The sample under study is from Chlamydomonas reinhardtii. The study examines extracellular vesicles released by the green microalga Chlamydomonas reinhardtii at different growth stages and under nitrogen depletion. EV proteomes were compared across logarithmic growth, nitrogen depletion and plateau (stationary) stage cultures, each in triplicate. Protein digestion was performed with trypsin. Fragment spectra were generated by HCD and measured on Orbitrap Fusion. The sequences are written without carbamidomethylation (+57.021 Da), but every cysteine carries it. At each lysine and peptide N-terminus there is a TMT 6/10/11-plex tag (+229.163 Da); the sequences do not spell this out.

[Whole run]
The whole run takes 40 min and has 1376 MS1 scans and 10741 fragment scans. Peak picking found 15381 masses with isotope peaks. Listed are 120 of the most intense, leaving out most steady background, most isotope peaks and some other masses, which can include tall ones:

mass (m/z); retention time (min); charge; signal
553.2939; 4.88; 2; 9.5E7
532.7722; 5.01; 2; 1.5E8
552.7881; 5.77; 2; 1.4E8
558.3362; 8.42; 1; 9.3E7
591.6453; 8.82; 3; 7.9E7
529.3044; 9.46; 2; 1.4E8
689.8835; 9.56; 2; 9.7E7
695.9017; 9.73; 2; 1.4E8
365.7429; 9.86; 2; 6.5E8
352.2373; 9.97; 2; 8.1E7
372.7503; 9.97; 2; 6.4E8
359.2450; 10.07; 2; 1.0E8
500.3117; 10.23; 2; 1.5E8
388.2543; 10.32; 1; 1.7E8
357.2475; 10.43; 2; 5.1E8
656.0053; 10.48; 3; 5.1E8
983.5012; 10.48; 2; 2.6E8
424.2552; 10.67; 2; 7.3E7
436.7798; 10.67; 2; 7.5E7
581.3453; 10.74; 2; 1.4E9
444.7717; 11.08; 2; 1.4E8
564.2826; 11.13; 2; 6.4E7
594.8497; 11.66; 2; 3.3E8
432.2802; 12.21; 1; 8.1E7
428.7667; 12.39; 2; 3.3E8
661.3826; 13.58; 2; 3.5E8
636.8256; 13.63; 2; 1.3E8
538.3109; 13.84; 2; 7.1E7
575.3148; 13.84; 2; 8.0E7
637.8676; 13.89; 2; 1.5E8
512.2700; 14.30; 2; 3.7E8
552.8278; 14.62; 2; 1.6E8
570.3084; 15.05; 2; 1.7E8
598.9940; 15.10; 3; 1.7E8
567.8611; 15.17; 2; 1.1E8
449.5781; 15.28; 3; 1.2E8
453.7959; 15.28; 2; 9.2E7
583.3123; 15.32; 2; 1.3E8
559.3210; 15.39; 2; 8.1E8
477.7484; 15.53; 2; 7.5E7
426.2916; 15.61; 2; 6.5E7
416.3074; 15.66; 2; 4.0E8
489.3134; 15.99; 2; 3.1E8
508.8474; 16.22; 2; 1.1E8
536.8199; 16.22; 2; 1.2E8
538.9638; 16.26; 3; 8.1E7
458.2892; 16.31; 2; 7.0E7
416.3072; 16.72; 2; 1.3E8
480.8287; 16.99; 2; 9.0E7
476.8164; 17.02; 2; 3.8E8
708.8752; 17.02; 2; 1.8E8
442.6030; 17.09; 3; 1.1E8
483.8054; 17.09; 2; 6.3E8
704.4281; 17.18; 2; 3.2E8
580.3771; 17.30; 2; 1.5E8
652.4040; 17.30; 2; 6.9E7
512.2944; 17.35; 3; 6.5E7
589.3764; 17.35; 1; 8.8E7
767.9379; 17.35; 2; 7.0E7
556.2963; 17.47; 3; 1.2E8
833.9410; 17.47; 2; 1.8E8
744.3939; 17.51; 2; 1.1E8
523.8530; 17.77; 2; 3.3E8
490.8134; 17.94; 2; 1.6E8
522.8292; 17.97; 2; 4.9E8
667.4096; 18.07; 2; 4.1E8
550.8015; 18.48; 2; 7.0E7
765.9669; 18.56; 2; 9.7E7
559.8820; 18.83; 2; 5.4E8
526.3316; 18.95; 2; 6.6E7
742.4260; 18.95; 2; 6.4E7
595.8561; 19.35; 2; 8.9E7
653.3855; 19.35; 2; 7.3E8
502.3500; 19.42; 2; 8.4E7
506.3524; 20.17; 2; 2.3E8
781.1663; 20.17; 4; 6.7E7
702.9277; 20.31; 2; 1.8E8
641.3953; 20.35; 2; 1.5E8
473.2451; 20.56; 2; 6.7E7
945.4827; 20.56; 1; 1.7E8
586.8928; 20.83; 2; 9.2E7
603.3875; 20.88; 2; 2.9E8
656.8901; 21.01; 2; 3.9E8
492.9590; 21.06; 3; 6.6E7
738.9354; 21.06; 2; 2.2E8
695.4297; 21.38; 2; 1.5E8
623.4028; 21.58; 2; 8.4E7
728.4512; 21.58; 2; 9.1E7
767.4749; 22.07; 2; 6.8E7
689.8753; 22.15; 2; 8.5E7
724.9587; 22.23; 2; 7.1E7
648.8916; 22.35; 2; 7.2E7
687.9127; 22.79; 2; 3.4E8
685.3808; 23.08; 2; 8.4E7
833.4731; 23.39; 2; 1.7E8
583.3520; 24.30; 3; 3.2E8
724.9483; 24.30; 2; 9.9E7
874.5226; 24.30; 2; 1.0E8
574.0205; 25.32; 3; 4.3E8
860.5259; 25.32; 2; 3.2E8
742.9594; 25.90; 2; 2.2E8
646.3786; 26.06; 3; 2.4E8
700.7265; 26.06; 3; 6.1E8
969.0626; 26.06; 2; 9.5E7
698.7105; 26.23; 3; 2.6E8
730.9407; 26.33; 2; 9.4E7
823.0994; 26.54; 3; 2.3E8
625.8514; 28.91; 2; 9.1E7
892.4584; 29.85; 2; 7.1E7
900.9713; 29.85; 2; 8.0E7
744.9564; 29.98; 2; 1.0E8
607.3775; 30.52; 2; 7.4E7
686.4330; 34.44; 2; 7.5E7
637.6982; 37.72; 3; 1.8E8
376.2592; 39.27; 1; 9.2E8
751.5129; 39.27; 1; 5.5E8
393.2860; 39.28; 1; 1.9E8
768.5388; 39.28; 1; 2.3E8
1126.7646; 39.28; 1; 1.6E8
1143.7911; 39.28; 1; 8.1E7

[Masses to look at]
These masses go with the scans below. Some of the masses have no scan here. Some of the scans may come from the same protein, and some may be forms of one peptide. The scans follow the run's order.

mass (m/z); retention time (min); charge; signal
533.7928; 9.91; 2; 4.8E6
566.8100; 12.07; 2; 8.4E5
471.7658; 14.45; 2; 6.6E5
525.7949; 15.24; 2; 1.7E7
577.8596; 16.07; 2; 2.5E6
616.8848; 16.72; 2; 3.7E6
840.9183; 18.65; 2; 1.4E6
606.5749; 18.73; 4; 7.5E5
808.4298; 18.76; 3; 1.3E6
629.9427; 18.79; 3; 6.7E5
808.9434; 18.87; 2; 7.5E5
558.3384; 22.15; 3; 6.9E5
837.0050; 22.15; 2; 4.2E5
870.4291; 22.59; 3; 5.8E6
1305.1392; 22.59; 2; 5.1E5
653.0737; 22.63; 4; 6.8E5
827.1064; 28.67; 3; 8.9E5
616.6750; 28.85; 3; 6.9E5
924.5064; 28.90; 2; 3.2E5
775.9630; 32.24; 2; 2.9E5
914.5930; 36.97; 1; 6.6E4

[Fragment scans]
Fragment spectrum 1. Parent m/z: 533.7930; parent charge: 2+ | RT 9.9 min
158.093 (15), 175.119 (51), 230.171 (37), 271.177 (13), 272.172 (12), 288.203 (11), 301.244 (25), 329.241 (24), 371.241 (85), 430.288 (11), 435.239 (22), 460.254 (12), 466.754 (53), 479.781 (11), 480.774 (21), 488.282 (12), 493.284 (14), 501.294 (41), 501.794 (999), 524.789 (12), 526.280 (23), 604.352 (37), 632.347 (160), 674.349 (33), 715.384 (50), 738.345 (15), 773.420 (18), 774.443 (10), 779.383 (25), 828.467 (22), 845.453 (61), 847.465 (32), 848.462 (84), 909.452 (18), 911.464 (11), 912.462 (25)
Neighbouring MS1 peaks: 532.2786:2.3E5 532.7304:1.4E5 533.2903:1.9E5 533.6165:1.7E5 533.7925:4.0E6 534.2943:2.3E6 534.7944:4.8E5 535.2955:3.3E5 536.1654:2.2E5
Explained peaks: 175.119 is y(1) +R; 288.203 is y(2) +L; 435.239 is y(3) +M[Oxidation]; 738.345 is y(6) +TSD; 329.241 is b(1) +V; 430.288 is b(2) +T; 632.347 is b(4) +SD; 779.383 is b(5) +M[Oxidation]; 158.093 is y(1)-NH3; 271.177 is y(2)-NH3; 371.241 is y(3)-CH4SO; 674.349 is y(6)-CH4SO; 715.384 is b(5)-CH4SO; 828.467 is b(6)-CH4SO; 301.244 is a(1); 604.352 is a(4); 501.794 is prec-CH4SO^2+; 524.789 is prec-H2O^2+; 230.171 is whole tag
Peptide: VTSDM[Oxidation]LR (confidence 0.99)
Source protein: Autolysin (P31178)

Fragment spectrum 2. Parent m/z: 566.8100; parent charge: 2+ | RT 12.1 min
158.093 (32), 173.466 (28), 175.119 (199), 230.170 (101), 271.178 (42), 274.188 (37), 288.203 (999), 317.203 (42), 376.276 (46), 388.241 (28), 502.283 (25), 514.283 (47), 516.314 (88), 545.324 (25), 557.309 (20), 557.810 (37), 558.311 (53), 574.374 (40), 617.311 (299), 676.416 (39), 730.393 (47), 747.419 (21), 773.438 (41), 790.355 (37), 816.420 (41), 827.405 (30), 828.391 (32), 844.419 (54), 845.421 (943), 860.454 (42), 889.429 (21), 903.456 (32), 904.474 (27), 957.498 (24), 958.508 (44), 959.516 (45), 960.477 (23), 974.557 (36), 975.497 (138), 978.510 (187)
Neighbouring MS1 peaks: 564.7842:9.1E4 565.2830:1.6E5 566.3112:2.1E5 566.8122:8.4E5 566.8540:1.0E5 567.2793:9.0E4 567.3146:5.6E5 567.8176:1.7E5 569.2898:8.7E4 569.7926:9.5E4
Explained peaks: 175.119 is y(1) +R; 288.203 is y(2) +I; 516.314 is y(4) +ID; 816.420 is y(7) +AND; 317.203 is b(1) +S; 388.241 is b(2) +A; 502.283 is b(3) +N; 617.311 is b(4) +D; 730.393 is b(5) +I; 845.421 is b(6) +D; 958.508 is b(7) +I; 158.093 is y(1)-NH3; 271.178 is y(2)-NH3; 827.405 is b(6)-H2O; 828.391 is b(6)-NH3; 557.810 is prec-H2O^2+; 230.170 is whole tag; 959.516 is b(7) iso1
Peptide: SANDIDIR (confidence 0.99)
Source protein: Uncharacterized protein (CHLRE_12g511050v5, A8IKR9)

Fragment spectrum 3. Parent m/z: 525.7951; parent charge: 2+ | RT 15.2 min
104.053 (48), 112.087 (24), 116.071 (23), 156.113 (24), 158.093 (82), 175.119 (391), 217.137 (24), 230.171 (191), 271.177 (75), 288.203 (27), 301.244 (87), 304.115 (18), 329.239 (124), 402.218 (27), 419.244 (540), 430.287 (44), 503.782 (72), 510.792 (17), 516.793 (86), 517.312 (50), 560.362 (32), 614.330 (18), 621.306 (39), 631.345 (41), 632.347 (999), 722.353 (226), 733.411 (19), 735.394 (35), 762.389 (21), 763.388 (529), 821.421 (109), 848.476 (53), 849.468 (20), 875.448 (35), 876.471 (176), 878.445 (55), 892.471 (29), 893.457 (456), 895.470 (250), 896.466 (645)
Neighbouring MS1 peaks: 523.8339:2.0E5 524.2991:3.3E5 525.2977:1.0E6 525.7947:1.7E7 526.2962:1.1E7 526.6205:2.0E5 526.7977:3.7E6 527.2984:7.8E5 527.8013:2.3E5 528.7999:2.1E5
Against scan 1, this peptide measures about 16.00 Da lighter. Recurring here: that scan's b(1), b(2), b(4), y(1) and y(2). Shifted by that mass: that scan's b(5) to 763.388, y(3) to 419.244, y(6) to 722.353.
Explained peaks: 175.119 is y(1) +R; 288.203 is y(2) +L; 419.244 is y(3) +M; 621.306 is y(5) +SD; 722.353 is y(6) +T; 329.239 is b(1) +V; 430.287 is b(2) +T; 632.347 is b(4) +SD; 763.388 is b(5) +M; 876.471 is b(6) +L; 158.093 is y(1)-NH3; 271.177 is y(2)-NH3; 402.218 is y(3)-NH3; 614.330 is b(4)-H2O; 301.244 is a(1); 735.394 is a(5); 848.476 is a(6); 516.793 is prec-H2O^2+; 304.115 is TSD internal; 104.053 is Imm-M; 112.087 is Imm-R-NH3; 230.171 is whole tag
Peptide: VTSDMLR (confidence 0.99)
Source protein: Autolysin (P31178)

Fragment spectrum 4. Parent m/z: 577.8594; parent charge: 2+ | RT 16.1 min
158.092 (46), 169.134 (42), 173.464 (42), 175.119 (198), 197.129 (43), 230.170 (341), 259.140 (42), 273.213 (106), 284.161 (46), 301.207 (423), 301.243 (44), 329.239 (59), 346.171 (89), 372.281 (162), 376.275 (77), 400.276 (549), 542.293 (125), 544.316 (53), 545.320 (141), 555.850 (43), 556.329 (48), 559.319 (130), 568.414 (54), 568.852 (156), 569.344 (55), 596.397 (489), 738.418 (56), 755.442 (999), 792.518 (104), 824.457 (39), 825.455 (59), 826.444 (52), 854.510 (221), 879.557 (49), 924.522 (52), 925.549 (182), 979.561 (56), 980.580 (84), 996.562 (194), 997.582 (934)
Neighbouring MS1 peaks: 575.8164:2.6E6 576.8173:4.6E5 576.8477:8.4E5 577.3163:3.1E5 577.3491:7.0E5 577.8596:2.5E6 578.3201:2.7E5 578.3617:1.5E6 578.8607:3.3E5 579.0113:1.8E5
Explained peaks: 175.119 is y(1) +R; 559.319 is y(5); 755.442 is y(7) +PV; 854.510 is y(8) +V; 301.207 is b(1) +A; 400.276 is b(2) +V; 596.397 is b(4) +PV; 792.518 is b(6) +PV; 879.557 is b(7) +S; 158.092 is y(1)-NH3; 259.140 is y(2)-NH3; 346.171 is y(3)-NH3; 542.293 is y(5)-NH3; 738.418 is y(7)-NH3; 273.213 is a(1); 372.281 is a(2); 568.852 is prec-H2O^2+; 569.344 is prec-NH3^2+; 169.134 is VP-CO internal; 197.129 is VP internal; 284.161 is PVS internal; 230.170 is whole tag
Peptide: AVPVPVSTR (confidence 0.99)
Source protein: Glycosyltransferase (CHLRE_07g332500v5, A0A2K3DK17)

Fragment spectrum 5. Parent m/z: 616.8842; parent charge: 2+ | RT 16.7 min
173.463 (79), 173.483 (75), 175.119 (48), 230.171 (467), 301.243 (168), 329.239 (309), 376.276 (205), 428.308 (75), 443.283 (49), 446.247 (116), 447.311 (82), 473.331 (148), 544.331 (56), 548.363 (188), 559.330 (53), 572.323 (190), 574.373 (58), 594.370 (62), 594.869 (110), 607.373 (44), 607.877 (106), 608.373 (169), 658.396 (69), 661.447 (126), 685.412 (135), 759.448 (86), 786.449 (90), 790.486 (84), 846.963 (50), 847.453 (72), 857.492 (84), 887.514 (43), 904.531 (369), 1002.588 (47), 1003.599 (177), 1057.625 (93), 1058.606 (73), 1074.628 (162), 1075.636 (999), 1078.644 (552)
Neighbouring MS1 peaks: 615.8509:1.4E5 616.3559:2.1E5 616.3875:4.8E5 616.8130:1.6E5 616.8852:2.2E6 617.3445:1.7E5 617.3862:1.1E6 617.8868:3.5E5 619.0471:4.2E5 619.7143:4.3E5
Explained peaks: 376.276 is y(1) +K; 447.311 is y(2) +A; 548.363 is y(3) +T; 661.447 is y(4) +L; 790.486 is y(5) +E; 904.531 is y(6) +N; 329.239 is b(1) +V; 443.283 is b(2) +N; 572.323 is b(3) +E; 685.412 is b(4) +L; 786.449 is b(5) +T; 857.492 is b(6) +A; 887.514 is y(6)-NH3; 301.243 is a(1); 544.331 is a(3); 607.877 is prec-H2O^2+; 608.373 is prec-NH3^2+; 230.171 is whole tag
Peptide: VNELTAK (confidence 0.99)
Source protein: Uncharacterized protein (CHLRE_17g707900v5, A8IR98)

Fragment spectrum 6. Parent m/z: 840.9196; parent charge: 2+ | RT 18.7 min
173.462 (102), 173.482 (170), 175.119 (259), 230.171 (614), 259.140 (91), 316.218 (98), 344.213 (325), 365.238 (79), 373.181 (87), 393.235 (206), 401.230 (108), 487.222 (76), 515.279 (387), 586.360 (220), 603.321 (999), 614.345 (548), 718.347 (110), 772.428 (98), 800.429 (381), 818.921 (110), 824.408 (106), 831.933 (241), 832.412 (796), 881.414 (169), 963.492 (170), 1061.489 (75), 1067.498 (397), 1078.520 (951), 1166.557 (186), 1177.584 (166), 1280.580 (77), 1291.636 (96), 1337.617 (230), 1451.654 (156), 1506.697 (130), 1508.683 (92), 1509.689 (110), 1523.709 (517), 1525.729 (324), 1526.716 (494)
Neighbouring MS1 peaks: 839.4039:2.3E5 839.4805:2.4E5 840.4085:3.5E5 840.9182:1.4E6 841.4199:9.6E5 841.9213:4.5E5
Explained peaks: 175.119 is y(1) +R; 603.321 is y(5); 718.347 is y(6) +D; 881.414 is y(7) +Y; 1067.498 is y(8) +W; 1166.557 is y(9) +V; 1280.580 is y(10) +N; 1337.617 is y(11) +G; 344.213 is b(1) +N; 401.230 is b(2) +G; 515.279 is b(3) +N; 614.345 is b(4) +V; 800.429 is b(5) +W; 963.492 is b(6) +Y; 1078.520 is b(7) +D; 1177.584 is b(8) +V; 1291.636 is b(9) +N; 1506.697 is b(11) +NT; 259.140 is y(2)-NH3; 373.181 is y(3)-NH3; 487.222 is y(4)-NH3; 1061.489 is b(7)-NH3; 316.218 is a(1); 772.428 is a(5); 832.412 is prec-NH3^2+; 230.171 is whole tag
Peptide: NGNVWYDVNNTR (confidence 0.99)
Source protein: Uncharacterized protein (CHLRE_09g406600v5, A8J7S1)

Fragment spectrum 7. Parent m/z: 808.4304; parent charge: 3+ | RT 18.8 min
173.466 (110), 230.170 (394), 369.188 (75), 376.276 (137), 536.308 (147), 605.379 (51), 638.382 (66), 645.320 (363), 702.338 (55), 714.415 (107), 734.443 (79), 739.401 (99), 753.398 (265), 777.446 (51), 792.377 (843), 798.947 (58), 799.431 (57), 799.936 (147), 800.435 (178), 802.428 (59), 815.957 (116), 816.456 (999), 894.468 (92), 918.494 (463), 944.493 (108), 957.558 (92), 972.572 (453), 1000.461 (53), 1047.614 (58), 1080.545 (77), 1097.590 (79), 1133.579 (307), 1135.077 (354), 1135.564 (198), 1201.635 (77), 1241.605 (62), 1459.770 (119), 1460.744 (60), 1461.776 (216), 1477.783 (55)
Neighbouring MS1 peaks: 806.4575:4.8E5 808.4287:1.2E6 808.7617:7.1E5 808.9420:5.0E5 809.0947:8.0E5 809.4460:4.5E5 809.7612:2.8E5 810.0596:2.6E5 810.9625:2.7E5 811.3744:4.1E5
Explained peaks: 376.276 is y(1) +K; 536.308 is y(2) +C; 918.494 is y(6); 638.382 is y(7)^2+ +K; 816.456 is y(10)^2+ +PCV; 792.377 is b(5); 753.398 is b(9)^2+; 944.493 is b(13)^2+; 802.428 is prec-H2O^3+; 714.415 is PCVK internal; 230.170 is whole tag
Peptide: STCVDPCVKPGIDCK (confidence 0.90)
Source protein: Uncharacterized protein (CHLRE_16g668700v5, A0A2K3CUE0)

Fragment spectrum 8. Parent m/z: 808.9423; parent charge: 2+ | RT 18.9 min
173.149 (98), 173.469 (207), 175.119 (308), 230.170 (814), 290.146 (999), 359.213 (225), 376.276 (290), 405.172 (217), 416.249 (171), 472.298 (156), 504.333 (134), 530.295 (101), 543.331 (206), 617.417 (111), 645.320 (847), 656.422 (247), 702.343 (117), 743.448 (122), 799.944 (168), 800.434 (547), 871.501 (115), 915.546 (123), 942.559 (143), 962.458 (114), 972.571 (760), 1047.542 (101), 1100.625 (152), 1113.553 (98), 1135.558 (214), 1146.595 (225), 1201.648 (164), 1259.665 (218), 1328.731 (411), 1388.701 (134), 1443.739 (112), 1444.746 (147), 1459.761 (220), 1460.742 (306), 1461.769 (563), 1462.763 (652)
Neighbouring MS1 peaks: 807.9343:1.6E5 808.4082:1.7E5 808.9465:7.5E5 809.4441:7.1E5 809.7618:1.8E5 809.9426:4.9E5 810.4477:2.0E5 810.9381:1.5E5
Explained peaks: 175.119 is y(1) +R; 290.146 is y(2) +D; 359.213 is b(1) +E; 472.298 is b(2) +I; 543.331 is b(3) +A; 656.422 is b(4) +L; 743.448 is b(5) +S; 871.501 is b(6) +Q; 942.559 is b(7) +A; 1100.625 is b(9) +GT; 799.944 is prec-H2O^2+; 800.434 is prec-NH3^2+; 230.170 is whole tag
Peptide: EIALSQAGTINDR (confidence 0.99)
Source protein: Intraflagellar transport protein 80 (CHLRE_03g204150v5, A5Z0S9)

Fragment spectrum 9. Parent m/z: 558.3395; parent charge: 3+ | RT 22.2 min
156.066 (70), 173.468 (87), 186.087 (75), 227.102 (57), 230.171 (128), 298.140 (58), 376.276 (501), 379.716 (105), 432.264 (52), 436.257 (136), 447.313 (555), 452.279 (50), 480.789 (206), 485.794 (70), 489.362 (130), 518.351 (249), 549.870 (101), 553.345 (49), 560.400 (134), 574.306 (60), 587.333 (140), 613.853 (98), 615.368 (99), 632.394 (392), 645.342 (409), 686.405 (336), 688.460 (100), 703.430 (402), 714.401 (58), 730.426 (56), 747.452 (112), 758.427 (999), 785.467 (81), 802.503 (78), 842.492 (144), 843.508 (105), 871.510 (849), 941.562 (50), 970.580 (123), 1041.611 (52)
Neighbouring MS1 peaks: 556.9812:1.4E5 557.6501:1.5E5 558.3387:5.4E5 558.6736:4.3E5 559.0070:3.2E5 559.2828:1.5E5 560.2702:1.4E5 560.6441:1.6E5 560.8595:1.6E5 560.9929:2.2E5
Explained peaks: 376.276 is y(1) +K; 447.313 is y(2) +A; 518.351 is y(3) +A; 632.394 is y(4) +N; 703.430 is y(5) +A; 802.503 is y(6) +V; 574.306 is b(3) +EQS; 645.342 is b(4) +A; 758.427 is b(5) +L; 871.510 is b(6) +L; 970.580 is b(7) +V; 1041.611 is b(8) +A; 615.368 is y(4)-NH3; 686.405 is y(5)-NH3; 785.467 is y(6)-NH3; 730.426 is a(5); 186.087 is AN internal; 230.171 is whole tag
Peptide: EQSALLVANAAK (confidence 0.99)
Source protein: Rhodanese domain-containing protein (CHLRE_06g271200v5, A0A2K3DNE4)

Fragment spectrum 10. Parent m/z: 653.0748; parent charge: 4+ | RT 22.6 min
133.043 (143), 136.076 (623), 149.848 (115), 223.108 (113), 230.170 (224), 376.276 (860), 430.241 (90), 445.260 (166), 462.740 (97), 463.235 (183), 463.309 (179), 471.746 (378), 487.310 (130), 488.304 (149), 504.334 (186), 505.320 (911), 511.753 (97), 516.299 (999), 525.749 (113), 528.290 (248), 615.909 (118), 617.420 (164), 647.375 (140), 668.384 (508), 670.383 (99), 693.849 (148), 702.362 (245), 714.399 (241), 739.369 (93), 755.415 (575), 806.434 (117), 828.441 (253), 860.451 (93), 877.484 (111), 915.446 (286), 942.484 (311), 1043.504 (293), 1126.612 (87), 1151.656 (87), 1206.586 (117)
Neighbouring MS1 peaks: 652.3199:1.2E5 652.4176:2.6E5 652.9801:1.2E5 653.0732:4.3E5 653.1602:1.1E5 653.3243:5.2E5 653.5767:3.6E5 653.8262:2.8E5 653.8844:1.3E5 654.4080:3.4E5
Explained peaks: 376.276 is y(1) +K; 505.320 is y(2) +E; 668.384 is y(3) +Y; 755.415 is y(4) +S; 915.446 is y(5) +C; 1043.504 is y(7) +GA; 445.260 is b(3) +GAS; 516.299 is b(4) +A; 714.399 is b(6) +PT; 828.441 is b(7) +N; 942.484 is b(8) +N; 1126.612 is b(10) +LA; 487.310 is y(2)-H2O; 488.304 is a(4); 133.043 is Imm-C(cam); 136.076 is Imm-Y; 230.170 is whole tag
Peptide: GASAPTNNLANYYGACSYEK (confidence 0.99)
Source protein: Autolysin (P31178)

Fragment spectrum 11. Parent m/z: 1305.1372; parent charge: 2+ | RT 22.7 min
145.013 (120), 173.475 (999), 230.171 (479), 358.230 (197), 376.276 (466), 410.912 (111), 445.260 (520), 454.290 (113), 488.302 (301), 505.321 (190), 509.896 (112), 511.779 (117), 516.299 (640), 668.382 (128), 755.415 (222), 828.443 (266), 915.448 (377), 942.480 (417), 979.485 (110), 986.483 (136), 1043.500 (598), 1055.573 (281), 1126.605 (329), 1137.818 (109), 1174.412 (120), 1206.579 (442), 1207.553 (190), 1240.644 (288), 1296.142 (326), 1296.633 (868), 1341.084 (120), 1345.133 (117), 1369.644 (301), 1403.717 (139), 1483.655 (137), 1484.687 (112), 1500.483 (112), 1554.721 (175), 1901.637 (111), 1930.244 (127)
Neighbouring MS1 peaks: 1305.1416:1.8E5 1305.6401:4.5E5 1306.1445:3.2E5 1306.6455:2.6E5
The same neutral mass as scan 10, at another charge and at about the same time. Recurring here: scan 10's b(8), b(10), y(1), y(2), y(3), y(4), y(5) and y(7).
Explained peaks: 376.276 is y(1) +K; 505.321 is y(2) +E; 668.382 is y(3) +Y; 755.415 is y(4) +S; 915.448 is y(5) +C; 986.483 is y(6) +A; 1043.500 is y(7) +G; 1206.579 is y(8) +Y; 1369.644 is y(9) +Y; 1483.655 is y(10) +N; 1554.721 is y(11) +A; 358.230 is b(2) +GA; 445.260 is b(3) +S; 516.299 is b(4) +A; 828.443 is b(7) +PTN; 942.480 is b(8) +N; 1055.573 is b(9) +L; 1126.605 is b(10) +A; 1240.644 is b(11) +N; 1403.717 is b(12) +Y; 488.302 is a(4); 1296.142 is prec-H2O^2+; 1296.633 is prec-NH3^2+; 230.171 is whole tag
Peptide: GASAPTNNLANYYGACSYEK (confidence 0.99)
Source protein: Autolysin (P31178)

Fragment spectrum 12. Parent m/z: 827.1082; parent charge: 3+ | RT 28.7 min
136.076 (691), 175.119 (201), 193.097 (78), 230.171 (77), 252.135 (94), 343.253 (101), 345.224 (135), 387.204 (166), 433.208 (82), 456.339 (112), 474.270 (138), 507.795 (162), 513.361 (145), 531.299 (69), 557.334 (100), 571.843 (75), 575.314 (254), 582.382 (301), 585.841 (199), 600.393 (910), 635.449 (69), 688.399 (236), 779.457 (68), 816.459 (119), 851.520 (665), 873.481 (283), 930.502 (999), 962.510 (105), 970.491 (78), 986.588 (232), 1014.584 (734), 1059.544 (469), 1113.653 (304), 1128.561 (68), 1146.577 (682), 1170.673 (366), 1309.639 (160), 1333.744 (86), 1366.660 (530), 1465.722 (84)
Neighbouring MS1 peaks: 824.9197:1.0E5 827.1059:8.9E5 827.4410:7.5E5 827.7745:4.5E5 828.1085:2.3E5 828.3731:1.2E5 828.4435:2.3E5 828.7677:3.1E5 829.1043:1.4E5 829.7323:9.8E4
Explained peaks: 175.119 is y(1) +R; 345.224 is y(3) +AV; 474.270 is y(4) +E; 575.314 is y(5) +T; 688.399 is y(6) +L; 816.459 is y(7) +Q; 873.481 is y(8) +G; 930.502 is y(9) +G; 1059.544 is y(10) +Q[Deamidated]; 343.253 is b(1) +L; 456.339 is b(2) +I; 513.361 is b(3) +G; 252.135 is PPG internal; 136.076 is Imm-Y; 230.171 is whole tag
Peptide: LIGAPPGYVGHEQ[Deamidated]GGQLTEAVR (confidence 0.90)
Source protein: a variant or close relative of AAA+ ATPase domain-containing protein (CHLRE_02g091400v5, A0A2K3E199)

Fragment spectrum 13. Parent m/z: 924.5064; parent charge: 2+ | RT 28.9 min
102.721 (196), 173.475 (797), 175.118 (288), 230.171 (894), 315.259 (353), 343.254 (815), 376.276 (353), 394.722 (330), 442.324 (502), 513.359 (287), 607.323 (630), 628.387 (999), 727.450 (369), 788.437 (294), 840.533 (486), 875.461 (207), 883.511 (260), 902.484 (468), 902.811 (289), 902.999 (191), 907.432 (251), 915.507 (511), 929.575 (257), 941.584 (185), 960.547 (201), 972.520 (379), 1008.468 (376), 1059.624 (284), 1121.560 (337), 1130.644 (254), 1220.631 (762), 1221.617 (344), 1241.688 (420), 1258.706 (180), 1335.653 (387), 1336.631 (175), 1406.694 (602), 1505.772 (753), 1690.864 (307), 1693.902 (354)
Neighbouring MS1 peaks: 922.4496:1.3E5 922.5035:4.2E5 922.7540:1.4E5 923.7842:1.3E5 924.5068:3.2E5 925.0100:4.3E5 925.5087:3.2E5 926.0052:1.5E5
Explained peaks: 175.118 is y(1) +R; 607.323 is y(5); 907.432 is y(8) +GNE; 1008.468 is y(9) +T; 1121.560 is y(10) +I; 1220.631 is y(11) +V; 1335.653 is y(12) +D; 1406.694 is y(13) +A; 1505.772 is y(14) +V; 343.254 is b(1) +I; 442.324 is b(2) +V; 513.359 is b(3) +A; 628.387 is b(4) +D; 727.450 is b(5) +V; 840.533 is b(6) +I; 941.584 is b(7) +T; 1241.688 is b(10) +GNE; 315.259 is a(1); 915.507 is prec-H2O^2+; 230.171 is whole tag
Peptide: IVADVITGNEPSTFR (confidence 0.99)
Source protein: Rhodanese domain-containing protein (CHLRE_06g271200v5, A0A2K3DNE4)

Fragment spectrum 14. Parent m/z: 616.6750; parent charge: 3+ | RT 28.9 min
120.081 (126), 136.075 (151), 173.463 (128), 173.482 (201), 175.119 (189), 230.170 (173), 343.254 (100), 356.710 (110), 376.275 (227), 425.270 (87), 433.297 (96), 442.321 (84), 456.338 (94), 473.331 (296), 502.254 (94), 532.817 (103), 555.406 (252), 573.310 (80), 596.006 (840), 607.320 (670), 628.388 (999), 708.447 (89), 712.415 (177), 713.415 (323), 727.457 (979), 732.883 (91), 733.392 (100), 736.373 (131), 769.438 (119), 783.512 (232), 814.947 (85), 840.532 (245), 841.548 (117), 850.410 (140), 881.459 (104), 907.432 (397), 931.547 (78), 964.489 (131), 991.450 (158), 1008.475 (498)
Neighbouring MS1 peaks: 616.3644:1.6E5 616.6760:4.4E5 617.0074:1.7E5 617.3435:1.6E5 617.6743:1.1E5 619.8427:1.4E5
The same neutral mass as scan 13, at another charge and at about the same time. Recurring here: scan 13's b(2), b(4), b(5), b(6), y(1), y(5), y(8) and y(9).
Explained peaks: 175.119 is y(1) +R; 607.320 is y(5); 736.373 is y(6) +E; 850.410 is y(7) +N; 907.432 is y(8) +G; 1008.475 is y(9) +T; 343.254 is b(1) +I; 442.321 is b(2) +V; 628.388 is b(4) +AD; 727.457 is b(5) +V; 840.532 is b(6) +I; 991.450 is y(9)-NH3; 120.081 is Imm-F; 230.170 is whole tag
Peptide: IVADVITGNEPSTFR (confidence 0.99)
Source protein: Rhodanese domain-containing protein (CHLRE_06g271200v5, A0A2K3DNE4)

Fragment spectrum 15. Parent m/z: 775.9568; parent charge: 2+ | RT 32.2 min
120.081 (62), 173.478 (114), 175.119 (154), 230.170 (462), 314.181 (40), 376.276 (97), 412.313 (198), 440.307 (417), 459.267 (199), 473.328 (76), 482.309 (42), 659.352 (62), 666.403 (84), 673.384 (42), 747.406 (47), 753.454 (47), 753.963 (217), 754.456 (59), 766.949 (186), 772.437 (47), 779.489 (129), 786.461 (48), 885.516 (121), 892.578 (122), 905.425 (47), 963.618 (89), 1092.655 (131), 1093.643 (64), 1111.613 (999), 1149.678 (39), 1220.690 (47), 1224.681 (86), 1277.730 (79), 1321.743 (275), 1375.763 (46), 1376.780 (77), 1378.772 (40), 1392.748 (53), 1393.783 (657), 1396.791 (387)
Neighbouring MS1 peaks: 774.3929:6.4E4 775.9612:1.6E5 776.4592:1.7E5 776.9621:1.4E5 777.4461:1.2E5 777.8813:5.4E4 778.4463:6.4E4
Explained peaks: 175.119 is y(1) +R; 459.267 is y(5); 659.352 is y(7) +AE; 772.437 is y(8) +L; 885.516 is y(9) +L; 1111.613 is y(11) +PE; 1224.681 is y(12) +L; 440.307 is b(2) +PL; 666.403 is b(4) +PE; 779.489 is b(5) +L; 892.578 is b(6) +L; 963.618 is b(7) +A; 1092.655 is b(8) +E; 1149.678 is b(9) +G; 1220.690 is b(10) +A; 1277.730 is b(11) +G; 1376.780 is b(12) +V; 314.181 is y(3)-NH3; 412.313 is a(2); 766.949 is prec-H2O^2+; 230.170 is whole tag
Peptide: PLPELLAEGAGVR (confidence 0.99)
Source protein: Argonaute-like protein (CHLRE_16g689647v5, A0A2K3CW87)

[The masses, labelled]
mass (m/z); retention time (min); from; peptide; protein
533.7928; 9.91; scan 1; VTSDM[Oxidation]LR; Autolysin (P31178)
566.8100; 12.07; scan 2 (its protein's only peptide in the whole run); SANDIDIR; Uncharacterized protein (A8IKR9) (rests on one peptide)
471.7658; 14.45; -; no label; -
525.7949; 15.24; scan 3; VTSDMLR; Autolysin (P31178)
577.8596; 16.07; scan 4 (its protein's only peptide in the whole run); AVPVPVSTR; Glycosyltransferase (A0A2K3DK17) (rests on one peptide)
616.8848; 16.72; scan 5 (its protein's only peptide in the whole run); VNELTAK; Uncharacterized protein (A8IR98) (rests on one peptide)
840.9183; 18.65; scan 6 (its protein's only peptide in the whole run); NGNVWYDVNNTR; Uncharacterized protein (A8J7S1) (rests on one peptide)
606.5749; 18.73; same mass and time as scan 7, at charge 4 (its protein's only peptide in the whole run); STCVDPCVKPGIDCK; Uncharacterized protein (A0A2K3CUE0) (rests on one peptide)
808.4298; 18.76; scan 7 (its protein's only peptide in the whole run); STCVDPCVKPGIDCK; Uncharacterized protein (A0A2K3CUE0) (rests on one peptide)
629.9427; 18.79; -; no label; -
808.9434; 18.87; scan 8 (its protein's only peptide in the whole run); EIALSQAGTINDR; Intraflagellar transport protein 80 (A5Z0S9) (rests on one peptide)
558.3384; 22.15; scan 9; EQSALLVANAAK; Rhodanese domain-containing protein (A0A2K3DNE4)
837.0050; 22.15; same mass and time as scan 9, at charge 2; EQSALLVANAAK; Rhodanese domain-containing protein (A0A2K3DNE4)
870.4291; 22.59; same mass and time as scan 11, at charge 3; GASAPTNNLANYYGACSYEK; Autolysin (P31178)
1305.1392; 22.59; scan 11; GASAPTNNLANYYGACSYEK; Autolysin (P31178)
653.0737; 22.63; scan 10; GASAPTNNLANYYGACSYEK; Autolysin (P31178)
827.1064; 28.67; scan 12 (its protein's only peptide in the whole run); LIGAPPGYVGHEQ[Deamidated]GGQLTEAVR; a variant or close relative of AAA+ ATPase domain-containing protein (A0A2K3E199) (rests on one peptide)
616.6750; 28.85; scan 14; IVADVITGNEPSTFR; Rhodanese domain-containing protein (A0A2K3DNE4)
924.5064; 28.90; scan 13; IVADVITGNEPSTFR; Rhodanese domain-containing protein (A0A2K3DNE4)
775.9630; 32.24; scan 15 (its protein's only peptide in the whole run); PLPELLAEGAGVR; Argonaute-like protein (A0A2K3CW87) (rests on one peptide)
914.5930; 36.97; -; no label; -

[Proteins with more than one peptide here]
- Scans 1, 3, 10 and 11: 2 peptides of Autolysin (P31178). These scans cover residues 221-247 of its 638 residues.
- Scans 9, 13 and 14: 2 peptides of Rhodanese domain-containing protein (CHLRE_06g271200v5, A0A2K3DNE4). These scans cover residues 85-96 and 343-357 of its 589 residues.